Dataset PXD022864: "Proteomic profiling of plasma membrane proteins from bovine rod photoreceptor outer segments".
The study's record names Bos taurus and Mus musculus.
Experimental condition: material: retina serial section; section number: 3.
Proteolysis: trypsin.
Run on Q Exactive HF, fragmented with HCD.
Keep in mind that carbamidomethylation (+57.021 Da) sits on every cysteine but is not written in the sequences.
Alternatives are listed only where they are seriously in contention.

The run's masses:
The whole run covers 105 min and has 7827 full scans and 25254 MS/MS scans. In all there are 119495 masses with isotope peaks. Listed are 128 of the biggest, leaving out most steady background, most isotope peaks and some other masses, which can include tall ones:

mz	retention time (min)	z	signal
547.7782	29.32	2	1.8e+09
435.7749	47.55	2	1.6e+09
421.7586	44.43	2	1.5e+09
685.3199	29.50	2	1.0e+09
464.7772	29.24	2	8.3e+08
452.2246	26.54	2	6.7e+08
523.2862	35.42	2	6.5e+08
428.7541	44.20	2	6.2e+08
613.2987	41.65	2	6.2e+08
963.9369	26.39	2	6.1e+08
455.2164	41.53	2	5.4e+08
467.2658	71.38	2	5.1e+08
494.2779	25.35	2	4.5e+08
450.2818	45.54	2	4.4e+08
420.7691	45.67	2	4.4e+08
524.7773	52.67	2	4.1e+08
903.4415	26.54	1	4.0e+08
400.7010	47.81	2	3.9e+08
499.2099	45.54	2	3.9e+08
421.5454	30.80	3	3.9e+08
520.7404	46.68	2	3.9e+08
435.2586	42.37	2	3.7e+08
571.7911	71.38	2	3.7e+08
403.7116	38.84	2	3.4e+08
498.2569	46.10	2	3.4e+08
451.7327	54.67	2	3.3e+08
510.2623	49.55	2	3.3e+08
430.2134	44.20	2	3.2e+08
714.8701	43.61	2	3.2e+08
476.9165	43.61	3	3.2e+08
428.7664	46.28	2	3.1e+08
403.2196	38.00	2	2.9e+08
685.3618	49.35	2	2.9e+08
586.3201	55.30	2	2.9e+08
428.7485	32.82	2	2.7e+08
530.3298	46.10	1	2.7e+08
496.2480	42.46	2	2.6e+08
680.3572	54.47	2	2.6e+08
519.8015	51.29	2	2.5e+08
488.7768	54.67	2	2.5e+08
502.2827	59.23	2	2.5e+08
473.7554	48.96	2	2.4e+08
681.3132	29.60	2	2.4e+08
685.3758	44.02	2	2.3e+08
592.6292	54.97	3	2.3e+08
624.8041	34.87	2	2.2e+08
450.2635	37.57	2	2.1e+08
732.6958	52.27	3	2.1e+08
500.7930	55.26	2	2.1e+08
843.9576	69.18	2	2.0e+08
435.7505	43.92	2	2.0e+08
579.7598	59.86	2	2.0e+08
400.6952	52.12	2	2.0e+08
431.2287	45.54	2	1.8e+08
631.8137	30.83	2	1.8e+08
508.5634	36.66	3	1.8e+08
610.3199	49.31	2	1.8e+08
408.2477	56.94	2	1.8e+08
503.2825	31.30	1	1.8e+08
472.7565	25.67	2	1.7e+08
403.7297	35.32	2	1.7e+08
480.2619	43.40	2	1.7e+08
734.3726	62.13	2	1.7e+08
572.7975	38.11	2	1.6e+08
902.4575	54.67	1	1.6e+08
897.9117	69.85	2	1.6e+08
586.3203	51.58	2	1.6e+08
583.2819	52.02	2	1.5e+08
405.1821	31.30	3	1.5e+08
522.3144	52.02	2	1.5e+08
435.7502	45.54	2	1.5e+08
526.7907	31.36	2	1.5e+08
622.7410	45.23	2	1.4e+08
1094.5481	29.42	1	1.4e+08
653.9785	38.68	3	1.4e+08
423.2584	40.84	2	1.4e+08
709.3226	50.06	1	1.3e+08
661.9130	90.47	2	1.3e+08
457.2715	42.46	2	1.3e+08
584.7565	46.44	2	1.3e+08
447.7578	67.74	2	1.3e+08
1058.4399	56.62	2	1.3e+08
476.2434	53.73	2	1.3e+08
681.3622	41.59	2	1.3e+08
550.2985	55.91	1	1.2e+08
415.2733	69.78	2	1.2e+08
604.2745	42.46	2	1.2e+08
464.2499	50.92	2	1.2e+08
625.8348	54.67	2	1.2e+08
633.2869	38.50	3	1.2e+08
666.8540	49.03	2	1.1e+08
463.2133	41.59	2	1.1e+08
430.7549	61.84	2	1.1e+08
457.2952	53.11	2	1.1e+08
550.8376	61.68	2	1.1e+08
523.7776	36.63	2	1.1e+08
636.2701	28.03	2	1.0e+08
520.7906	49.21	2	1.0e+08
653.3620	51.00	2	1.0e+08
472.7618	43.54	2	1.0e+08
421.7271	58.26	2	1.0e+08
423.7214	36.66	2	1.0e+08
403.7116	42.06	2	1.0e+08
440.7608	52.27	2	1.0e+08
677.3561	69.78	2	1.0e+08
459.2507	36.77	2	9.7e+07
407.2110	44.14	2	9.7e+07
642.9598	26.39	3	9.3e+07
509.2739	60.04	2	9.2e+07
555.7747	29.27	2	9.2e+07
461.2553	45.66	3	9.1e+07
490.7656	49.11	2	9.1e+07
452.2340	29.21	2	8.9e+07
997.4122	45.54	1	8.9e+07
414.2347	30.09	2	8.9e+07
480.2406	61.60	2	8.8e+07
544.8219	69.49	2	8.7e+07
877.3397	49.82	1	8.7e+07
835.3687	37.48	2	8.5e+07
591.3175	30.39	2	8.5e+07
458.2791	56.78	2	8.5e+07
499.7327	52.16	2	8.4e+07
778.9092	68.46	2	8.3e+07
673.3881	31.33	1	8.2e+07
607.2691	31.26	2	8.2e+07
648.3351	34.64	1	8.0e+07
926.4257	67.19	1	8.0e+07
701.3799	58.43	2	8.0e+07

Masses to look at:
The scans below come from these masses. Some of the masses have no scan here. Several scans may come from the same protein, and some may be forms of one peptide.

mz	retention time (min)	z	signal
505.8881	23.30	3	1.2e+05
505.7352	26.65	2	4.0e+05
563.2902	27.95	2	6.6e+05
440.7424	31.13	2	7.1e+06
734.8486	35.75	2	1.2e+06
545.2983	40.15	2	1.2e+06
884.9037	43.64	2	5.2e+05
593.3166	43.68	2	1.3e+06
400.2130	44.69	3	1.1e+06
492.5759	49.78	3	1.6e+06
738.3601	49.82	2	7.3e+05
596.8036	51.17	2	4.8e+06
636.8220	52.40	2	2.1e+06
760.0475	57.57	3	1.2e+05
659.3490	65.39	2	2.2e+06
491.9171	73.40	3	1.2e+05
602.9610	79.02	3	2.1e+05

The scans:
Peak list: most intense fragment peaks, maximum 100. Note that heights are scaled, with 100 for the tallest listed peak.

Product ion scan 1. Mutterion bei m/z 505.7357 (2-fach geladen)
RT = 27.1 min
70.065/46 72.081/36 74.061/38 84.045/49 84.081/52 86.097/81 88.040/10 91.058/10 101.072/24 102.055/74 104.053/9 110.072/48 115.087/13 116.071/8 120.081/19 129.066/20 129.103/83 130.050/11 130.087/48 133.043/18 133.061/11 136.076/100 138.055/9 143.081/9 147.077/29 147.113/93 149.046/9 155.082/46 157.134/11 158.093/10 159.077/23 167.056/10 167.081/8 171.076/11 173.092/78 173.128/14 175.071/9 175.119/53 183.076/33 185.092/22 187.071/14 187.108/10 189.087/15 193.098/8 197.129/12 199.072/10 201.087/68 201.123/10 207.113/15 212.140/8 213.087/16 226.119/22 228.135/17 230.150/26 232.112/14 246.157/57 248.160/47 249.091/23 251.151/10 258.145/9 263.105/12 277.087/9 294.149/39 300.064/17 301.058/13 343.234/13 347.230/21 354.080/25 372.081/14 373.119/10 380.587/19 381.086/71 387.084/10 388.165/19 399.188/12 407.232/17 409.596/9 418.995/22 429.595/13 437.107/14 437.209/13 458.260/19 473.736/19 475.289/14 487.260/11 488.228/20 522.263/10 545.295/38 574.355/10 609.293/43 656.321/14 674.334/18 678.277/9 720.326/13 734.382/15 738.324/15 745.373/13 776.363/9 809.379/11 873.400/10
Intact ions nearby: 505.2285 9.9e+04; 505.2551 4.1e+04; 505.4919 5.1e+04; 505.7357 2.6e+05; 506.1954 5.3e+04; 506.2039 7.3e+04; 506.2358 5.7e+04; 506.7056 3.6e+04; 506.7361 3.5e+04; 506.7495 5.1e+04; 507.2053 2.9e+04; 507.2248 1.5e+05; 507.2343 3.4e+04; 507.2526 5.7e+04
Matched peaks:
- y1 +K, 147.11
- y2 +T, 248.16
- y3 +V, 347.23
- y4 +Q, 475.29
- y5 +V, 574.36
- y6 +C, 734.38
- b2 +M(ox)E, 277.09
- b3 +C, 437.11
- y1-H2O, 129.10
- y1-NH3, 130.09
- y2-H2O, 230.15
- y4-NH3, 458.26
- b2-CH4SO, 213.09
- b3-CH4SO, 373.12
- a2, 249.09
- parent-CH4SO++, 473.74
- imm. V, 72.08
- imm. T, 74.06
- imm. E-H2O, 84.05
- imm. K-NH3, 84.08
- imm. Q, 101.07
- imm. E, 102.06
- imm. M, 104.05
- imm. C(cam), 133.04
Likeliest peptide: M(ox)ECVQVTK
Estimated probability: 0.99
From: ATP-dependent 6-phosphofructokinase, liver type (Pfkl, P12382) (or a close relative)

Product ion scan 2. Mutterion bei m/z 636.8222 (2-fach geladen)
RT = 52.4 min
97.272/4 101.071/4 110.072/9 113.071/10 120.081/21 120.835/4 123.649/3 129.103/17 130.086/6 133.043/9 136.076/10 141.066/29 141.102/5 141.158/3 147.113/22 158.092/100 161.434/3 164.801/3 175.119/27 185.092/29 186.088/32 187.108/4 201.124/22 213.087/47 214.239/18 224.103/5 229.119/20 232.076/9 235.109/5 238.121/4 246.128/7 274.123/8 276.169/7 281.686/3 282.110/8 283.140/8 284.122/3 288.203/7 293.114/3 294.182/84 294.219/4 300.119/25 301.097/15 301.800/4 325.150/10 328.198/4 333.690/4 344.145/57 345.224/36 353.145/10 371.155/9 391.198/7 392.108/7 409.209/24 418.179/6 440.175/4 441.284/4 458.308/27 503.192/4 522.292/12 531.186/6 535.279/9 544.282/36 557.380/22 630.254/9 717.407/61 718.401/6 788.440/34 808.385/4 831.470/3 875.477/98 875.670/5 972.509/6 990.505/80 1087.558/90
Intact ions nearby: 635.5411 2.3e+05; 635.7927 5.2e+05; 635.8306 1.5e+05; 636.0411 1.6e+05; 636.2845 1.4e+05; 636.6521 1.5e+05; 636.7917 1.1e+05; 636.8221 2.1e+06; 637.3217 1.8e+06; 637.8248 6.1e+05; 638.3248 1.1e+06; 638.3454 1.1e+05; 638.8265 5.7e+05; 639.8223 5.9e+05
Matched peaks:
- y1 +R, 175.12
- y2 +L, 288.20
- y3 +G, 345.22
- y4 +I, 458.31
- y5 +V, 557.38
- y6 +C, 717.41
- y7 +A, 788.44
- y8 +S, 875.48
- y9 +D, 990.51
- y10 +P, 1087.56
- y10++, 544.28
- b2 +NA, 186.09
- b3 +P, 283.14
- y3-NH3, 328.20
- y4-NH3, 441.28
- y10-H2O++, 535.28
- a2, 158.09
- internal PD-CO, 185.09
- internal PD, 213.09
- internal AC, 232.08
- internal PDS-H2O, 282.11
- internal APD, 284.12
- internal PDS, 300.12
- internal APDS, 371.16
- internal PDSAC, 531.19
- internal PDSACV, 630.25
- imm. C(cam), 133.04
Likeliest peptide: NAPDSACVIGLR
Estimated probability: 0.99
From: ATP-dependent 6-phosphofructokinase, liver type (Pfkl, P12382)

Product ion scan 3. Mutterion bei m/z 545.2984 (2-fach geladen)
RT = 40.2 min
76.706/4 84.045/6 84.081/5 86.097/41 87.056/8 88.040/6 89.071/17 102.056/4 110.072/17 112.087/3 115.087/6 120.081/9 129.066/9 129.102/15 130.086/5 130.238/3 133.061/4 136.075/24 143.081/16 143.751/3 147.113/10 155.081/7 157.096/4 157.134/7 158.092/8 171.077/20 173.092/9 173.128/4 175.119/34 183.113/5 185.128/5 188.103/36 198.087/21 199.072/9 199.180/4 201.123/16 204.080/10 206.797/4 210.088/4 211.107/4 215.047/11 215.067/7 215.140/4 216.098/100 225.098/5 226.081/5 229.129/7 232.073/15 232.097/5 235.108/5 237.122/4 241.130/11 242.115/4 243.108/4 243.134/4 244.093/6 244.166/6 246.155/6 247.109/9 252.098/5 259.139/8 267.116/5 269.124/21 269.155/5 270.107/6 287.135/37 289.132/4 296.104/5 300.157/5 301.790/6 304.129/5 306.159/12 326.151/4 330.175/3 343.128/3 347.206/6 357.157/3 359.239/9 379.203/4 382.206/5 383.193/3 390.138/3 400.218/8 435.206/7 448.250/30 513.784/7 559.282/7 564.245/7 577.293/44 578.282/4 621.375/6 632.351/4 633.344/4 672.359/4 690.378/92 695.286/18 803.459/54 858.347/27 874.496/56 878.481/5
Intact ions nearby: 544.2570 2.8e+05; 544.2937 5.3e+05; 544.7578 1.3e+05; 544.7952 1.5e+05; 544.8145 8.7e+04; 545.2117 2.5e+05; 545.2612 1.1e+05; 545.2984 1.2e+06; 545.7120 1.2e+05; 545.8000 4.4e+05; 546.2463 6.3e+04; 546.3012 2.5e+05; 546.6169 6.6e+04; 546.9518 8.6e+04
Matched peaks:
- y1 +R, 175.12
- y2 +A, 246.16
- y3 +T, 347.21
- y4 +T, 448.25
- y5 +E, 577.29
- y6 +L, 690.38
- y7 +I, 803.46
- y8 +A, 874.50
- b2 +NT, 216.10
- b3 +A, 287.14
- b4 +I, 400.22
- y1-NH3, 158.09
- y2-NH3, 229.13
- y3-NH3, 330.18
- y5-H2O, 559.28
- b2-H2O, 198.09
- b2-NH3, 199.07
- b3-H2O, 269.12
- b3-NH3, 270.11
- b4-H2O, 382.21
- b4-NH3, 383.19
- a1, 87.06
- a2, 188.10
- a3, 259.14
- internal TA-H2O, 155.08
- internal AI-CO, 157.13
- internal TA, 173.09
- internal AI, 185.13
- internal LE-CO, 215.14
- internal LE, 243.13
- imm. E-H2O, 84.05
- imm. L/I, 86.10
- imm. E, 102.06
- imm. R-NH3, 112.09
Likeliest peptide: NTAILETTAR
Estimated probability: 0.99
From: Oxygen-regulated protein 1 (Rp1, P56716)

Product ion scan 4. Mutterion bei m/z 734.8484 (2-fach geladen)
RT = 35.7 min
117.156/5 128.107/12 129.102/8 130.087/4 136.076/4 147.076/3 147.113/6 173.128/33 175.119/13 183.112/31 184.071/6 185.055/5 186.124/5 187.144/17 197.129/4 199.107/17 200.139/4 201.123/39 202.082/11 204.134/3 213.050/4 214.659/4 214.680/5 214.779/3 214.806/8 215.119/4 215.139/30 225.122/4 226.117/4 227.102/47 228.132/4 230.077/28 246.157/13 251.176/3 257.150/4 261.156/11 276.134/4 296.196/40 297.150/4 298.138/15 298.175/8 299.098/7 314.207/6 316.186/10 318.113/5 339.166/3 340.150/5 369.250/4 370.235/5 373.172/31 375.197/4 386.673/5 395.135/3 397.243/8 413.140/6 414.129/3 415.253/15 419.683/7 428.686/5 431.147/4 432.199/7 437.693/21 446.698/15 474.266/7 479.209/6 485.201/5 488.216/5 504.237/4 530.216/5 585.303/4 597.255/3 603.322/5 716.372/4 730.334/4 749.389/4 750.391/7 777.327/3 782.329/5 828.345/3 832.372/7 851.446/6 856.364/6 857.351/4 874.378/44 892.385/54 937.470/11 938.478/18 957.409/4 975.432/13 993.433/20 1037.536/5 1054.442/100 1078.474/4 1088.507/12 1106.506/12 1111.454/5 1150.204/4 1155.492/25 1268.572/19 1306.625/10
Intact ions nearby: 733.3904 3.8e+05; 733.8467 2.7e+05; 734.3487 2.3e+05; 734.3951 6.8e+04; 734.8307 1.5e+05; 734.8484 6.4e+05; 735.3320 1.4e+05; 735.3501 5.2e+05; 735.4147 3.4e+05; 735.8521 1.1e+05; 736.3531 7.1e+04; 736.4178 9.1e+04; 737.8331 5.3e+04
Matched peaks:
- y1 +K, 147.11
- y2 +N, 261.16
- y4 +NV, 474.27
- y6 +FQ, 749.39
- y6++, 375.20
- y8 +ST, 937.47
- b2 +ND, 230.08
- b4 +SN, 431.15
- b5 +V, 530.22
- b9, 993.43
- y1-H2O, 129.10
- y1-NH3, 130.09
- y5-NH3, 585.30
- b2-NH3, 213.05
- b3-H2O, 299.10
- b4-H2O, 413.14
- b4-NH3, 414.13
- b9-H2O, 975.43
- a2, 202.08
- y6 13C, 750.39
- y8 13C, 938.48
Likeliest peptide: NDSNVSTFQNVNK as its M+2 isotope
Estimated probability: 0.75
From: Oxygen-regulated protein 1 (Rp1, P56716), if the peptide is right

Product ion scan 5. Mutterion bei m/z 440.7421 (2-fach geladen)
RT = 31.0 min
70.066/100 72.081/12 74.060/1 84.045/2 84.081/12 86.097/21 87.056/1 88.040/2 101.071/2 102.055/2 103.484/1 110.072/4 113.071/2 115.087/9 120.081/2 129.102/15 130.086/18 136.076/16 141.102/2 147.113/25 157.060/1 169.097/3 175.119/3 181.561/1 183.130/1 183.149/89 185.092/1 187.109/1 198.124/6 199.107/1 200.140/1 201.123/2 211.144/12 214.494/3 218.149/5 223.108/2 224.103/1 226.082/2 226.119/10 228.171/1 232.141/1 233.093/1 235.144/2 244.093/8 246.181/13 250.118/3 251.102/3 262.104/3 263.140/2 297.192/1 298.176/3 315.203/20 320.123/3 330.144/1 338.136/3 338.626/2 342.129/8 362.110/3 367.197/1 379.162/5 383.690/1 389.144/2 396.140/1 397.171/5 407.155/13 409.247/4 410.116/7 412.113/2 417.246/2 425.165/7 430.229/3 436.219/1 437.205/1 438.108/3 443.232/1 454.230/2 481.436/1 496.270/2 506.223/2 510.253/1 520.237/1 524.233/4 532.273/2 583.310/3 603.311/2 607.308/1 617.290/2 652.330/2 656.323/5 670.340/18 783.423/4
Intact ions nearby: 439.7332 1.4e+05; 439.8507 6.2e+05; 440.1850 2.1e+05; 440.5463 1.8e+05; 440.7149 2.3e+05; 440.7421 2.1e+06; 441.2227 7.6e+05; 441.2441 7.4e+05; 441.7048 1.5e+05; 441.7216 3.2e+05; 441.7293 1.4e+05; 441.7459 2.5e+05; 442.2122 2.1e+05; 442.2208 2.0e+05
Matched peaks:
- y1 +K, 147.11
- y2 +V, 246.18
- y3 +Y, 409.25
- y5 +SS, 583.31
- y6 +S, 670.34
- y7 +I, 783.42
- b2 +PI, 211.14
- b3 +S, 298.18
- y1-H2O, 129.10
- y1-NH3, 130.09
- y2-H2O, 228.17
- y6-H2O, 652.33
- b4-H2O, 367.20
- b5-H2O, 454.23
- b6-H2O, 617.29
- a2, 183.15
- internal IS, 201.12
- internal SY-CO, 223.11
- internal SY-H2O, 233.09
- internal YV-CO, 235.14
- internal SSS-H2O, 244.09
- internal SY, 251.10
- internal SSS, 262.10
- internal YV, 263.14
- internal SSY-H2O, 320.12
- internal SSY, 338.14
- internal SSSY, 425.17
- internal SSYV, 437.21
- imm. P, 70.07
- imm. V, 72.08
- imm. K-NH3, 84.08
- imm. L/I, 86.10
- imm. Y, 136.08
Likeliest peptide: PISSSYVK
Estimated probability: 0.99
From: ATP-dependent 6-phosphofructokinase, liver type (Pfkl, P12382)

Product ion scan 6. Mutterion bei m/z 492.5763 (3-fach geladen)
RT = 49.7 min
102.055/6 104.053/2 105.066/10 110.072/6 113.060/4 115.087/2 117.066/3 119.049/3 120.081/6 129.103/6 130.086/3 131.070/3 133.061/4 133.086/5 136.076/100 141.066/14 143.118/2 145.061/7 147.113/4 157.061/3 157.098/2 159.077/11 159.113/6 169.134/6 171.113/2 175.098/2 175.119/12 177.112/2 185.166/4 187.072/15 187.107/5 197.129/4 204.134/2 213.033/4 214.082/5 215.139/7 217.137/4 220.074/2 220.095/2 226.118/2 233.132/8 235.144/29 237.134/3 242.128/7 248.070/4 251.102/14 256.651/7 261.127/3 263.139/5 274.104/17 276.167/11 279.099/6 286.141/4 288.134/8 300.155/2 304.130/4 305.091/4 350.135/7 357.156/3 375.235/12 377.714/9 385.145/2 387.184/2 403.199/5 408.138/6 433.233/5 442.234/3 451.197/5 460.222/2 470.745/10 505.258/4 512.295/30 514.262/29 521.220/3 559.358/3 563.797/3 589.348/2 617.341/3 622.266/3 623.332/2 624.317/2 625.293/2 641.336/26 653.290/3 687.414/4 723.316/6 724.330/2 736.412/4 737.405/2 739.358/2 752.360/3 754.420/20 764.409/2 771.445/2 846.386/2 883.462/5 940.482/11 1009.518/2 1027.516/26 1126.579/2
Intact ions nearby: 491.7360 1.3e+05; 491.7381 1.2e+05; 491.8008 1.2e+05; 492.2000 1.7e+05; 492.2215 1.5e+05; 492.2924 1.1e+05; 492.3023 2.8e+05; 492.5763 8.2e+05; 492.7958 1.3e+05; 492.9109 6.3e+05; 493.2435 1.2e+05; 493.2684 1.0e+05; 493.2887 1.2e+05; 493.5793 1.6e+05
Matched peaks:
- y1 +R, 175.12
- y2 +T, 276.17
- y3 +V, 375.24
- y4 +H, 512.30
- y4++, 256.65
- y5 +E, 641.34
- y6 +L, 754.42
- y6++, 377.71
- y7 +E, 883.46
- y7++, 442.23
- y8 +G, 940.48
- y8++, 470.75
- y9 +S, 1027.52
- y9++, 514.26
- y10 +V, 1126.58
- y10++, 563.80
- b2 +AD, 187.07
- b3 +Y, 350.14
- y5-H2O, 623.33
- y5-NH3, 624.32
- y6-H2O, 736.41
- y7-H2O++, 433.23
- y9-H2O++, 505.26
- a2, 159.08
- internal SG-CO, 117.07
- internal SG, 145.06
- internal VS-CO, 159.11
- internal VS, 187.11
- internal YV-CO, 235.14
- internal HV, 237.13
- internal DY-CO, 251.10
- internal YV, 263.14
- internal SGE, 274.10
- internal DY, 279.10
- internal GEL, 300.16
- imm. E, 102.06
- imm. H, 110.07
- imm. Y, 136.08
Likeliest peptide: ADYVSGELEHVTR
Estimated probability: 0.99
From: ATP-dependent 6-phosphofructokinase, liver type (Pfkl, P12382)

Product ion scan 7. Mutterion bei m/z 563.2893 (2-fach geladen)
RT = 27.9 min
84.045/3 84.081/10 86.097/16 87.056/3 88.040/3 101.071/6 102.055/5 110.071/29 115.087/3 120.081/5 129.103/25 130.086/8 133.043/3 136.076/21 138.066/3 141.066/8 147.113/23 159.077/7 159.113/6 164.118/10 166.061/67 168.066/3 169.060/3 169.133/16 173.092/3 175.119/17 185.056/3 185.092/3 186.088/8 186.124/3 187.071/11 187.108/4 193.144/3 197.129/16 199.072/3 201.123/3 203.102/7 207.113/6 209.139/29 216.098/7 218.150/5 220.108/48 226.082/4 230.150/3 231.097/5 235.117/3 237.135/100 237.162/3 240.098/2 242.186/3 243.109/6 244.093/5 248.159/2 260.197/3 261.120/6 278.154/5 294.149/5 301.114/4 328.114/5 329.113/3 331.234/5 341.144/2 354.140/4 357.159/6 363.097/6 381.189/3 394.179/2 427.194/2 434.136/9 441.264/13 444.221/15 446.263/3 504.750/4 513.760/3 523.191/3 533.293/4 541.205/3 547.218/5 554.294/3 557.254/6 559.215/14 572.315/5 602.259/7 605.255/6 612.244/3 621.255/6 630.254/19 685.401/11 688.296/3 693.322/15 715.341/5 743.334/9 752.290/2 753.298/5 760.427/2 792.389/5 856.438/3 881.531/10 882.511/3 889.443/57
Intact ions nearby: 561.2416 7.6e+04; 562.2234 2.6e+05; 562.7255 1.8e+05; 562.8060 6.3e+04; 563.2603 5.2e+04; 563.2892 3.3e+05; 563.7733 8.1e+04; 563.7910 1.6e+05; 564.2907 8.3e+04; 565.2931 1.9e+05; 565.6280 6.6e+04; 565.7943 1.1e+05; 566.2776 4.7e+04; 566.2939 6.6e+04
Matched peaks:
- y1 +K, 147.11
- y2 +I, 260.20
- y3 +A, 331.23
- y4 +D, 446.26
- y5 +S, 533.29
- y6 +C, 693.32
- y7 +V, 792.39
- y8 +P, 889.44
- y9++ +H, 513.76
- b2 +VH, 237.14
- y1-H2O, 129.10
- y1-NH3, 130.09
- y2-H2O, 242.19
- y9-H2O++, 504.75
- a2, 209.14
- internal PVC, 357.16
- internal CSD, 363.10
- internal CSDA, 434.14
- internal PVCSD, 559.22
- internal PVCSDA, 630.25
- imm. K-NH3, 84.08
- imm. L/I, 86.10
- imm. D, 88.04
- imm. H, 110.07
- imm. C(cam), 133.04
Likeliest peptide: VHPVCSDAIK
Estimated probability: 0.99
From: Oxygen-regulated protein 1 (Rp1, P56716)

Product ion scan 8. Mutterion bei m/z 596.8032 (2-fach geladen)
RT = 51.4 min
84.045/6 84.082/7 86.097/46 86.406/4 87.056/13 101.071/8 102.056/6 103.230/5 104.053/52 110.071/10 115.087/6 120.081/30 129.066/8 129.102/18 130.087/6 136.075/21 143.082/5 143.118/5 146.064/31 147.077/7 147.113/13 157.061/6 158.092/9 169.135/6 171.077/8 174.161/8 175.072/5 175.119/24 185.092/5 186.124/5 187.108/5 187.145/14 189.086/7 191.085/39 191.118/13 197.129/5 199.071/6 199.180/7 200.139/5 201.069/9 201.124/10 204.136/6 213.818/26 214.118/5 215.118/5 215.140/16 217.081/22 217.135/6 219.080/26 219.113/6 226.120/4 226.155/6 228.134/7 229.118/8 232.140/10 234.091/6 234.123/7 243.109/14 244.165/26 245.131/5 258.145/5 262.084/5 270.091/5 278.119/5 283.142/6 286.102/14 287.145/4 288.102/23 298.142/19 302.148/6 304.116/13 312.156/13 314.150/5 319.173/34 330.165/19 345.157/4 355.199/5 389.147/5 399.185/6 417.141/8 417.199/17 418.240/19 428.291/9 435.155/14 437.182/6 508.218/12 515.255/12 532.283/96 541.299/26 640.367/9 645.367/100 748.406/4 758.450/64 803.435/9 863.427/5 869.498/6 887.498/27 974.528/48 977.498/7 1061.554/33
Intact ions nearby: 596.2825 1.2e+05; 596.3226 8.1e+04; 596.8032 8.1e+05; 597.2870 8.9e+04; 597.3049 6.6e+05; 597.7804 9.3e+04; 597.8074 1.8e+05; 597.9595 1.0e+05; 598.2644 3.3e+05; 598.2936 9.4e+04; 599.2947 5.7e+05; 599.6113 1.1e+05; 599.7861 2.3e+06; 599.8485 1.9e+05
Matched peaks:
- y1 +R, 175.12
- y2 +G, 232.14
- y3 +S, 319.17
- y4 +V, 418.24
- y5 +N, 532.28
- y6 +I, 645.37
- y7 +L, 758.45
- y8 +E, 887.50
- y9 +S, 974.53
- y10 +S, 1061.55
- b2 +MS, 219.08
- b4 +SE, 435.16
- y1-NH3, 158.09
- y3-NH3, 302.15
- y5-NH3, 515.26
- b2-H2O, 201.07
- b3-H2O, 288.10
- b4-H2O, 417.14
- a2, 191.09
- a3, 278.12
- internal SS-CO, 147.08
- internal SS-H2O, 157.06
- internal SS, 175.07
- internal NV-CO, 186.12
- internal VS, 187.11
- internal SE-CO, 189.09
- internal SE-H2O, 199.07
- internal IN-CO, 200.14
- internal NV, 214.12
- internal SE, 217.08
- internal IN, 228.13
- internal SSE-H2O, 286.10
- internal SSE, 304.12
- internal SEL-H2O, 312.16
- internal SEL, 330.17
- internal SSEL, 417.20
- imm. E-H2O, 84.05
- imm. L/I, 86.10
- imm. N, 87.06
- imm. E, 102.06
- imm. M, 104.05
Likeliest peptide: MSSELINVSGR
Estimated probability: 0.99
From: Oxygen-regulated protein 1 (Rp1, P56716)
Further peaks fit a co-eluting peptide: AGNFYVPAEPK (2+, m/z 596.80): b2 129.07, y1 147.11, b3 243.11, y2 244.17, y5 541.30, y6 640.37, y7 803.44

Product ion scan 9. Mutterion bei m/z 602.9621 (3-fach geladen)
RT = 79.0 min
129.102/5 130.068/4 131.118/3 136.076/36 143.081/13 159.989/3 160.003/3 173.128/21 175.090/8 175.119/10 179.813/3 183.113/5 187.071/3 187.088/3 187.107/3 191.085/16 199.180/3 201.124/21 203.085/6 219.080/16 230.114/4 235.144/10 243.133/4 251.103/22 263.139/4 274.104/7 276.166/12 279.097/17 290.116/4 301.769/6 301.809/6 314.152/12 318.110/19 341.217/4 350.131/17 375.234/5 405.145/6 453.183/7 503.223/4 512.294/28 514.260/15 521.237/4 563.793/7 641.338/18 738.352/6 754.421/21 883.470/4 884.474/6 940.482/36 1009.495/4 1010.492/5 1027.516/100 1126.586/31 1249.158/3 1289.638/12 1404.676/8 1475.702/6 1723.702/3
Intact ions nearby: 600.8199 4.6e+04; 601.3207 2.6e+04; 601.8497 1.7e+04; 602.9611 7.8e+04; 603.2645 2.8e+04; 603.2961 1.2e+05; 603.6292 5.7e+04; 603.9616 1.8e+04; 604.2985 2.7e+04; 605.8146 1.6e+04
Relative to scan 6, the neutral mass is about 331.16 Da heavier. Shared peaks include that scan's y5, y6, y7, y8, y9, y9++, y10 and y10++.
Matched peaks:
- y1 +R, 175.12
- y2 +T, 276.17
- y3 +V, 375.23
- y4 +H, 512.29
- y5 +E, 641.34
- y6 +L, 754.42
- y7 +E, 883.47
- y8 +G, 940.48
- y9 +S, 1027.52
- y9++, 514.26
- y10 +V, 1126.59
- y10++, 563.79
- y11 +Y, 1289.64
- y12 +D, 1404.68
- y13 +A, 1475.70
- y13++, 738.35
- b2 +IS, 201.12
- y9-H2O, 1009.50
- y9-NH3, 1010.49
- b2-H2O, 183.11
- b3-H2O, 314.15
- a2, 173.13
- internal MA-CO, 175.09
- internal AD, 187.07
- internal VS, 187.11
- internal SM-CO, 191.09
- internal MA, 203.09
- internal SM, 219.08
- internal YV-CO, 235.14
- internal EL, 243.13
- internal DY-CO, 251.10
- internal YV, 263.14
- internal SGE, 274.10
- internal DY, 279.10
- internal SMA, 290.12
- internal MAD, 318.11
- internal SMAD, 405.15
- imm. Y, 136.08
Likeliest peptide: ISMADYVSGELEHVTR
Estimated probability: 0.99
From: ATP-dependent 6-phosphofructokinase, liver type (Pfkl, P12382)

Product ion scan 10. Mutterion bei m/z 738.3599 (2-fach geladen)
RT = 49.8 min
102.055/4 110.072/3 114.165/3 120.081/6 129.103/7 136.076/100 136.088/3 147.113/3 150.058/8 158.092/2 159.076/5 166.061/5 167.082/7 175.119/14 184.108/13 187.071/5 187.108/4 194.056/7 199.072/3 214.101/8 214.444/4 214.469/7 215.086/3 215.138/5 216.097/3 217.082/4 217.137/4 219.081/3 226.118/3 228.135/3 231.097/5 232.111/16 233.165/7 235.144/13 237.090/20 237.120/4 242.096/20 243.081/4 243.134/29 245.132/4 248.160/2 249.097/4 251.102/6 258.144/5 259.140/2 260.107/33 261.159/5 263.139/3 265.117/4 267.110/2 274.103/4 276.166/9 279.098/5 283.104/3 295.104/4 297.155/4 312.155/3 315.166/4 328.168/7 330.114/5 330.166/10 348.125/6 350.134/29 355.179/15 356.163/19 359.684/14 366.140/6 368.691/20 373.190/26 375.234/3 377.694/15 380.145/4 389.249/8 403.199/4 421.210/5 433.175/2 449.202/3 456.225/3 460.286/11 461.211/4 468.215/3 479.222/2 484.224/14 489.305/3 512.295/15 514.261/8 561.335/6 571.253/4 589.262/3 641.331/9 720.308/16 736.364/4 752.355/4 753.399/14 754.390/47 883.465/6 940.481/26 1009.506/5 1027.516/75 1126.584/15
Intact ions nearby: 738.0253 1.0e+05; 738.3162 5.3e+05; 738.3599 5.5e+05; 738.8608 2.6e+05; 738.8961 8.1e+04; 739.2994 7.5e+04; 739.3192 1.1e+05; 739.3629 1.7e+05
Same neutral mass as scan 6, at another charge and at about the same time. Recurring here: that scan's y3, y4, y5, y7, y8, y9, y9++ and y10.
Matched peaks:
- y1 +R, 175.12
- y2 +T, 276.17
- y3 +V, 375.23
- y4 +H, 512.30
- y5 +E, 641.33
- y7 +EL, 883.47
- y8 +G, 940.48
- y9 +S, 1027.52
- y9++, 514.26
- y10 +V, 1126.58
- b2 +AD, 187.07
- b3 +Y, 350.13
- b4 +V, 449.20
- y1-NH3, 158.09
- y2-NH3, 259.14
- y9-H2O, 1009.51
- a2, 159.08
- a4, 421.21
- internal SGE, 274.10
- imm. E, 102.06
- imm. H, 110.07
- imm. Y, 136.08
Likeliest peptide: ADYVSGELEHVTR
Estimated probability: 0.99
From: ATP-dependent 6-phosphofructokinase, liver type (Pfkl, P12382)

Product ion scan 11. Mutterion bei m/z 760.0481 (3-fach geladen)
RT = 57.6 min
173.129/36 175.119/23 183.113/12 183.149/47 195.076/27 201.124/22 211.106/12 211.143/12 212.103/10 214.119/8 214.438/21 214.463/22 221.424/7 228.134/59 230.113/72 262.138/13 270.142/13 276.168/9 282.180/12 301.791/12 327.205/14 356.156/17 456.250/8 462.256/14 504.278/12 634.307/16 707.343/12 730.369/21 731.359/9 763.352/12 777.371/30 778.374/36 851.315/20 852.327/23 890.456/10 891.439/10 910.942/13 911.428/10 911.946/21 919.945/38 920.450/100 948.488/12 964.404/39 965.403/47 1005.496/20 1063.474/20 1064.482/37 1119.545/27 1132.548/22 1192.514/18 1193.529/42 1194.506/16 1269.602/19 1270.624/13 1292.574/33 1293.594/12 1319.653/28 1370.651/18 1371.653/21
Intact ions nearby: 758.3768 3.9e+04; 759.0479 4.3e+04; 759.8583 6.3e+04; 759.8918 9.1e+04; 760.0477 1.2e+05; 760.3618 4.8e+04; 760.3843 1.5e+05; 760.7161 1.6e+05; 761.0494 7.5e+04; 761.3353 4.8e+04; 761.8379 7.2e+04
Matched peaks:
- y2 +DK, 262.14
- y4 +SL, 462.26
- y6 +GD, 634.31
- y7 +E, 763.35
- y11, 1132.55
- y12 +H, 1269.60
- y13 +T, 1370.65
- y18++, 919.95
- b2 +TQ, 230.11
- y18-H2O++, 910.94
- y18-NH3++, 911.43
- b2-H2O, 212.10
- b8-NH3, 778.37
- internal PGSN, 356.16
- y13 13C, 1371.65
Likeliest peptide: TQPLPGSNITHGALQEGDSLDK
Estimated probability: 0.90
From: Oxygen-regulated protein 1 (Rp1, P56716)

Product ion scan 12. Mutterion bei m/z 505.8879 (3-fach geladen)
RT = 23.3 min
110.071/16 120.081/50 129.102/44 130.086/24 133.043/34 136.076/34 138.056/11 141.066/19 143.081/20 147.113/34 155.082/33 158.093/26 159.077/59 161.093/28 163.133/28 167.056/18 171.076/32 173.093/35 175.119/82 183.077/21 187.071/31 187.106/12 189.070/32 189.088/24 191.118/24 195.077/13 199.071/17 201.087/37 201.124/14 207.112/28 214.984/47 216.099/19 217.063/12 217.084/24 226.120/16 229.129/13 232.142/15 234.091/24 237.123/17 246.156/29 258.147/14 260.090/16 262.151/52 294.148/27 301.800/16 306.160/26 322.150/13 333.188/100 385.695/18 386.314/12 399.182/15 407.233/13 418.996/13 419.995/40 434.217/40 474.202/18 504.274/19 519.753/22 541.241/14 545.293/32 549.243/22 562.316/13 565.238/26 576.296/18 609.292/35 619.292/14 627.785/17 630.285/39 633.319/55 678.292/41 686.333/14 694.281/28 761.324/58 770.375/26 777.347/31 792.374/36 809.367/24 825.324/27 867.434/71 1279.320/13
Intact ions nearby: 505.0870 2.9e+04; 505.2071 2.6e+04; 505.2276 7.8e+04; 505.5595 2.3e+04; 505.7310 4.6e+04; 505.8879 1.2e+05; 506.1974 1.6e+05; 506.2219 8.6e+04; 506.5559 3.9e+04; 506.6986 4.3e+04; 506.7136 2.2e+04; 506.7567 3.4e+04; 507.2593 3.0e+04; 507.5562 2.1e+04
Matched peaks:
- y1 +R, 175.12
- y2 +S, 262.15
- y4 +LE, 504.27
- y5 +E, 633.32
- y6 +H, 770.38
- y6++, 385.70
- y7 +P, 867.43
- y7++, 434.22
- y9++ +GN, 519.75
- y11++ +SE, 627.79
- y1-NH3, 158.09
- a1, 133.04
- a2, 234.09
- imm. H, 110.07
Likeliest peptide: CTSEGNPHELESR
Estimated probability: 0.99
From: Striatin-4 (Strn4, P58404)

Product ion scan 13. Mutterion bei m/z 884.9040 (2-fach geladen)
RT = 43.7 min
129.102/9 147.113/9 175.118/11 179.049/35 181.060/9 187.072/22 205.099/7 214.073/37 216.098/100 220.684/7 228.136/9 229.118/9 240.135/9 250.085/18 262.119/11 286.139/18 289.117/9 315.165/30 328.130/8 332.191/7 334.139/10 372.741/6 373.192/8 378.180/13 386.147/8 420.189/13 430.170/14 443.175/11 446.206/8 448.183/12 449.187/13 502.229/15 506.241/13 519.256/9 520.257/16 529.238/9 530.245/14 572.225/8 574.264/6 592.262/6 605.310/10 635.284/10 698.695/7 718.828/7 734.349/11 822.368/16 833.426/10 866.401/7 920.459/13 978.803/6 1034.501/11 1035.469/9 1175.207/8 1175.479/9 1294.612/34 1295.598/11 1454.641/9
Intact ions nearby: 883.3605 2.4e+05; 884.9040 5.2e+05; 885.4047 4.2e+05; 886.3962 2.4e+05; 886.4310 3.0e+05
Matched peaks:
- y1 +K, 147.11
- y3 +CA, 378.18
- y4 +Q, 506.24
- y5 +V, 605.31
- y6 +E, 734.35
- y7 +V, 833.43
- y8 +S, 920.46
- y9 +N, 1034.50
- y11 +PY, 1294.61
- y12 +C, 1454.64
- b2 +SQ, 216.10
- b3 +V, 315.17
- b9, 1035.47
- y1-H2O, 129.10
- y12-H2O++, 718.83
Likeliest peptide: SQVCPYNSVEVQCAK
Estimated probability: 0.99
From: Oxygen-regulated protein 1 (Rp1, P56716)

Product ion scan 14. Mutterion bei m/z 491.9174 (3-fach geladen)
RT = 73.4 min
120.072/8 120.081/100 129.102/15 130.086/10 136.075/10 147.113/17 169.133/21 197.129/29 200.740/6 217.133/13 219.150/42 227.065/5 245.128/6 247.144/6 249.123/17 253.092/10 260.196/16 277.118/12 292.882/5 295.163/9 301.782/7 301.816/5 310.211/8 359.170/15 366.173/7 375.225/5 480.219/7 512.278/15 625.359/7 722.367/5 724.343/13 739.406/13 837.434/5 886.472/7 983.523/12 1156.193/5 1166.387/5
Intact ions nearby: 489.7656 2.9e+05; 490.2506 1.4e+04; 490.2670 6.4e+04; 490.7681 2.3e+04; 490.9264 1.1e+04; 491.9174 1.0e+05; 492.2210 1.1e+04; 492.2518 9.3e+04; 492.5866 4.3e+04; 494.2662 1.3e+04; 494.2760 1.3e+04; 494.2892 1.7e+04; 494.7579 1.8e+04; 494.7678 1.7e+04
Matched peaks:
- y1 +K, 147.11
- y2 +L, 260.20
- y3 +D, 375.23
- y4 +H, 512.28
- y5 +I, 625.36
- y6 +N, 739.41
- y7 +F, 886.47
- y8 +P, 983.52
- b2 +VF, 247.14
- y1-H2O, 129.10
- y1-NH3, 130.09
- a2, 219.15
- internal PF-CO, 217.13
- internal PF, 245.13
- internal FE-CO, 249.12
- internal HD, 253.09
- internal FE, 277.12
- internal PFN, 359.17
- internal IHD, 366.17
- internal NIHD, 480.22
- internal PFNIHD, 724.34
- imm. F, 120.08
Likeliest peptide: VFEDPFNIHDLK
Estimated probability: 0.99
From: ATP-dependent 6-phosphofructokinase, liver type (Pfkl, P12382)

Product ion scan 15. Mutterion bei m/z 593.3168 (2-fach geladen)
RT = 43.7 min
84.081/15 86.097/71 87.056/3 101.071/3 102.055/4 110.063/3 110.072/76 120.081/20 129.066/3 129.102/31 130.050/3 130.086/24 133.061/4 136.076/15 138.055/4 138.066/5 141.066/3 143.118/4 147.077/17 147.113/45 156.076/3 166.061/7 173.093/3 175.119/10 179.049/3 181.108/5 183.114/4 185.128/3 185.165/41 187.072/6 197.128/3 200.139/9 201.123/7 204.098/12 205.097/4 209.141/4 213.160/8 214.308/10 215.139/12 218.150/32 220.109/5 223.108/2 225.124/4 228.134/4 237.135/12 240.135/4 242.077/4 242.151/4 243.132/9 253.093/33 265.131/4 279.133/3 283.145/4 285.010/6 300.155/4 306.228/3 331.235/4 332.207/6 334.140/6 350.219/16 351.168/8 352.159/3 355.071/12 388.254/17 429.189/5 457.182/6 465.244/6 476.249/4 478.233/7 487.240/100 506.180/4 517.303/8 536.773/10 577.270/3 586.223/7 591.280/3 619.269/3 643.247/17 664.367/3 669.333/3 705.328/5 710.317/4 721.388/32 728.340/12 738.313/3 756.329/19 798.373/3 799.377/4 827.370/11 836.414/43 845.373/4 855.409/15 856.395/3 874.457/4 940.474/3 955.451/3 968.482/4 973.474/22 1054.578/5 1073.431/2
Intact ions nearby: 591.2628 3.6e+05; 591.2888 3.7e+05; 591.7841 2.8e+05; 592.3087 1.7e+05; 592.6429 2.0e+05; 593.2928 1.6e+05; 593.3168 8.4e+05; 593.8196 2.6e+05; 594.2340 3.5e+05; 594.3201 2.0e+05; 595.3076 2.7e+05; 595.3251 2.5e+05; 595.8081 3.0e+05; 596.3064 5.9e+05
Matched peaks:
- y1 +K, 147.11
- y2 +A, 218.15
- y3 +L, 331.24
- y4 +G, 388.25
- y5 +E, 517.30
- y6 +F, 664.37
- y7 +G, 721.39
- y8 +D, 836.41
- y9 +H, 973.47
- y9++, 487.24
- y10++ +V, 536.77
- b2 +IV, 213.16
- b3 +H, 350.22
- b4 +D, 465.24
- b6 +GF, 669.33
- b7 +E, 798.37
- b8 +G, 855.41
- b9 +L, 968.48
- y1-H2O, 129.10
- y1-NH3, 130.09
- y2-H2O, 200.14
- y2-NH3, 201.12
- y9-H2O++, 478.23
- b3-H2O, 332.21
- a2, 185.17
- internal LA, 185.13
- internal EG, 187.07
- internal GF, 205.10
- internal VH-CO, 209.14
- internal VH, 237.14
- internal GLA, 242.15
- internal HD, 253.09
- internal EGL, 300.16
- internal GFE, 334.14
- internal VHD, 352.16
- internal HDGF, 457.18
- imm. K-NH3, 84.08
- imm. L/I, 86.10
- imm. E, 102.06
- imm. H, 110.07
- imm. F, 120.08
Likeliest peptide: IVHDGFEGLAK
Estimated probability: 0.99
From: ATP-dependent 6-phosphofructokinase, liver type (Pfkl, P12382)

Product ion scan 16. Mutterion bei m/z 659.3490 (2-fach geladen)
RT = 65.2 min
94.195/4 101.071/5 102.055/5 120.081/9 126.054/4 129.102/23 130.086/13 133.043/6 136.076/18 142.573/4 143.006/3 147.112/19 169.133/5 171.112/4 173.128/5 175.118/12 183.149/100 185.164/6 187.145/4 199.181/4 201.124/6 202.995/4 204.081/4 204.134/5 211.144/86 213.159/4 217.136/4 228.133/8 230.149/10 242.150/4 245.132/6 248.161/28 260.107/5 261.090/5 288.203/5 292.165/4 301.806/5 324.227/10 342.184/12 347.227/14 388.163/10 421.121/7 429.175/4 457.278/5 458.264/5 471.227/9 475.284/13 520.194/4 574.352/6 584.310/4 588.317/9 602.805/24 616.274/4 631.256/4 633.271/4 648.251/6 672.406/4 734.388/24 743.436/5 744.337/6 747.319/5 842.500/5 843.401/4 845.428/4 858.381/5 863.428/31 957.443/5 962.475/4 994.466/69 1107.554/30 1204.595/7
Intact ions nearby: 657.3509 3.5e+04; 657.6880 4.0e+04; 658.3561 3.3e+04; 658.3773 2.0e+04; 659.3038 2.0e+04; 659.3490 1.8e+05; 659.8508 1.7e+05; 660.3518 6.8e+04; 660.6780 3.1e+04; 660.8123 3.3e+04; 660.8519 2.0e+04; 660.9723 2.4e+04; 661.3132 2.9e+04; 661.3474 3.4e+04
Compared with scan 1, the neutral mass is about 307.23 Da heavier. Recurring here: scan 1's y1, y2, y3, y4, y5 and y6. Shifted by that mass: that scan's b2 to 584.31 (b5 here), b3 to 744.34 (b6 here).
Matched peaks:
- y1 +K, 147.11
- y2 +T, 248.16
- y3 +V, 347.23
- y4 +Q, 475.28
- y5 +V, 574.35
- y6 +C, 734.39
- y7 +E, 863.43
- y8 +M, 994.47
- y9 +L, 1107.55
- y10 +P, 1204.60
- y10++, 602.81
- b2 +LP, 211.14
- b3 +L, 324.23
- b5 +ME, 584.31
- b6 +C, 744.34
- b7 +V, 843.40
- y1-H2O, 129.10
- y1-NH3, 130.09
- y2-H2O, 230.15
- y4-H2O, 457.28
- y4-NH3, 458.26
- y7-H2O, 845.43
- a2, 183.15
- internal VT-CO, 173.13
- internal VT, 201.12
- internal LM-CO, 217.14
- internal VQ, 228.13
- internal LM, 245.13
- internal CV, 260.11
- internal ME, 261.09
- internal PLM, 342.18
- internal CVQ, 388.16
- internal MEC, 421.12
- internal PLME, 471.23
- internal PLMEC, 631.26
- imm. Q, 101.07
- imm. E, 102.06
- imm. C(cam), 133.04
Likeliest peptide: LPLMECVQVTK
Estimated probability: 0.99
From: ATP-dependent 6-phosphofructokinase, liver type (Pfkl, P12382) (or a close relative)

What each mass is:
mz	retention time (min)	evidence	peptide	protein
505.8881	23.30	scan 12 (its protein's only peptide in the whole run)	CTSEGNPHELESR	Strn4 (rests on one peptide)
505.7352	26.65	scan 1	M(ox)ECVQVTK	Pfkl (or a close relative)
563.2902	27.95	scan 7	VHPVCSDAIK	Rp1
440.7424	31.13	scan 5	PISSSYVK	Pfkl
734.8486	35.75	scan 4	NDSNVSTFQNVNK as its M+2 isotope (uncertain)	Rp1, if the peptide is right
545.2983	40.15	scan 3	NTAILETTAR	Rp1
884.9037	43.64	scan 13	SQVCPYNSVEVQCAK	Rp1
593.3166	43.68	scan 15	IVHDGFEGLAK	Pfkl
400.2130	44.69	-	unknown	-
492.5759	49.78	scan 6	ADYVSGELEHVTR	Pfkl
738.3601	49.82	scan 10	ADYVSGELEHVTR	Pfkl
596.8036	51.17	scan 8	MSSELINVSGR	Rp1
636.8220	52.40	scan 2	NAPDSACVIGLR	Pfkl
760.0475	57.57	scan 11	TQPLPGSNITHGALQEGDSLDK	Rp1
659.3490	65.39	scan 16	LPLMECVQVTK	Pfkl (or a close relative)
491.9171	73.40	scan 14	VFEDPFNIHDLK	Pfkl
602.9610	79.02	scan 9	ISMADYVSGELEHVTR	Pfkl

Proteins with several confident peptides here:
- Scans 1, 2, 5, 6, 9, 10, 14, 15 and 16: 8 peptides of ATP-dependent 6-phosphofructokinase, liver type (Pfkl, P12382). These scans cover residues 273-280, 346-356, 434-444, 594-605, 702-713 and 756-771 of its 780 residues. 2 of the peptides could also come from a close relative.
- Scans 3, 7, 8, 11 and 13: 5 peptides of Oxygen-regulated protein 1 (Rp1, P56716). These scans cover residues 1473-1483, 1492-1501, 1624-1638 and 1842-1873 of its 2095 residues. Scan 4 may belong here too.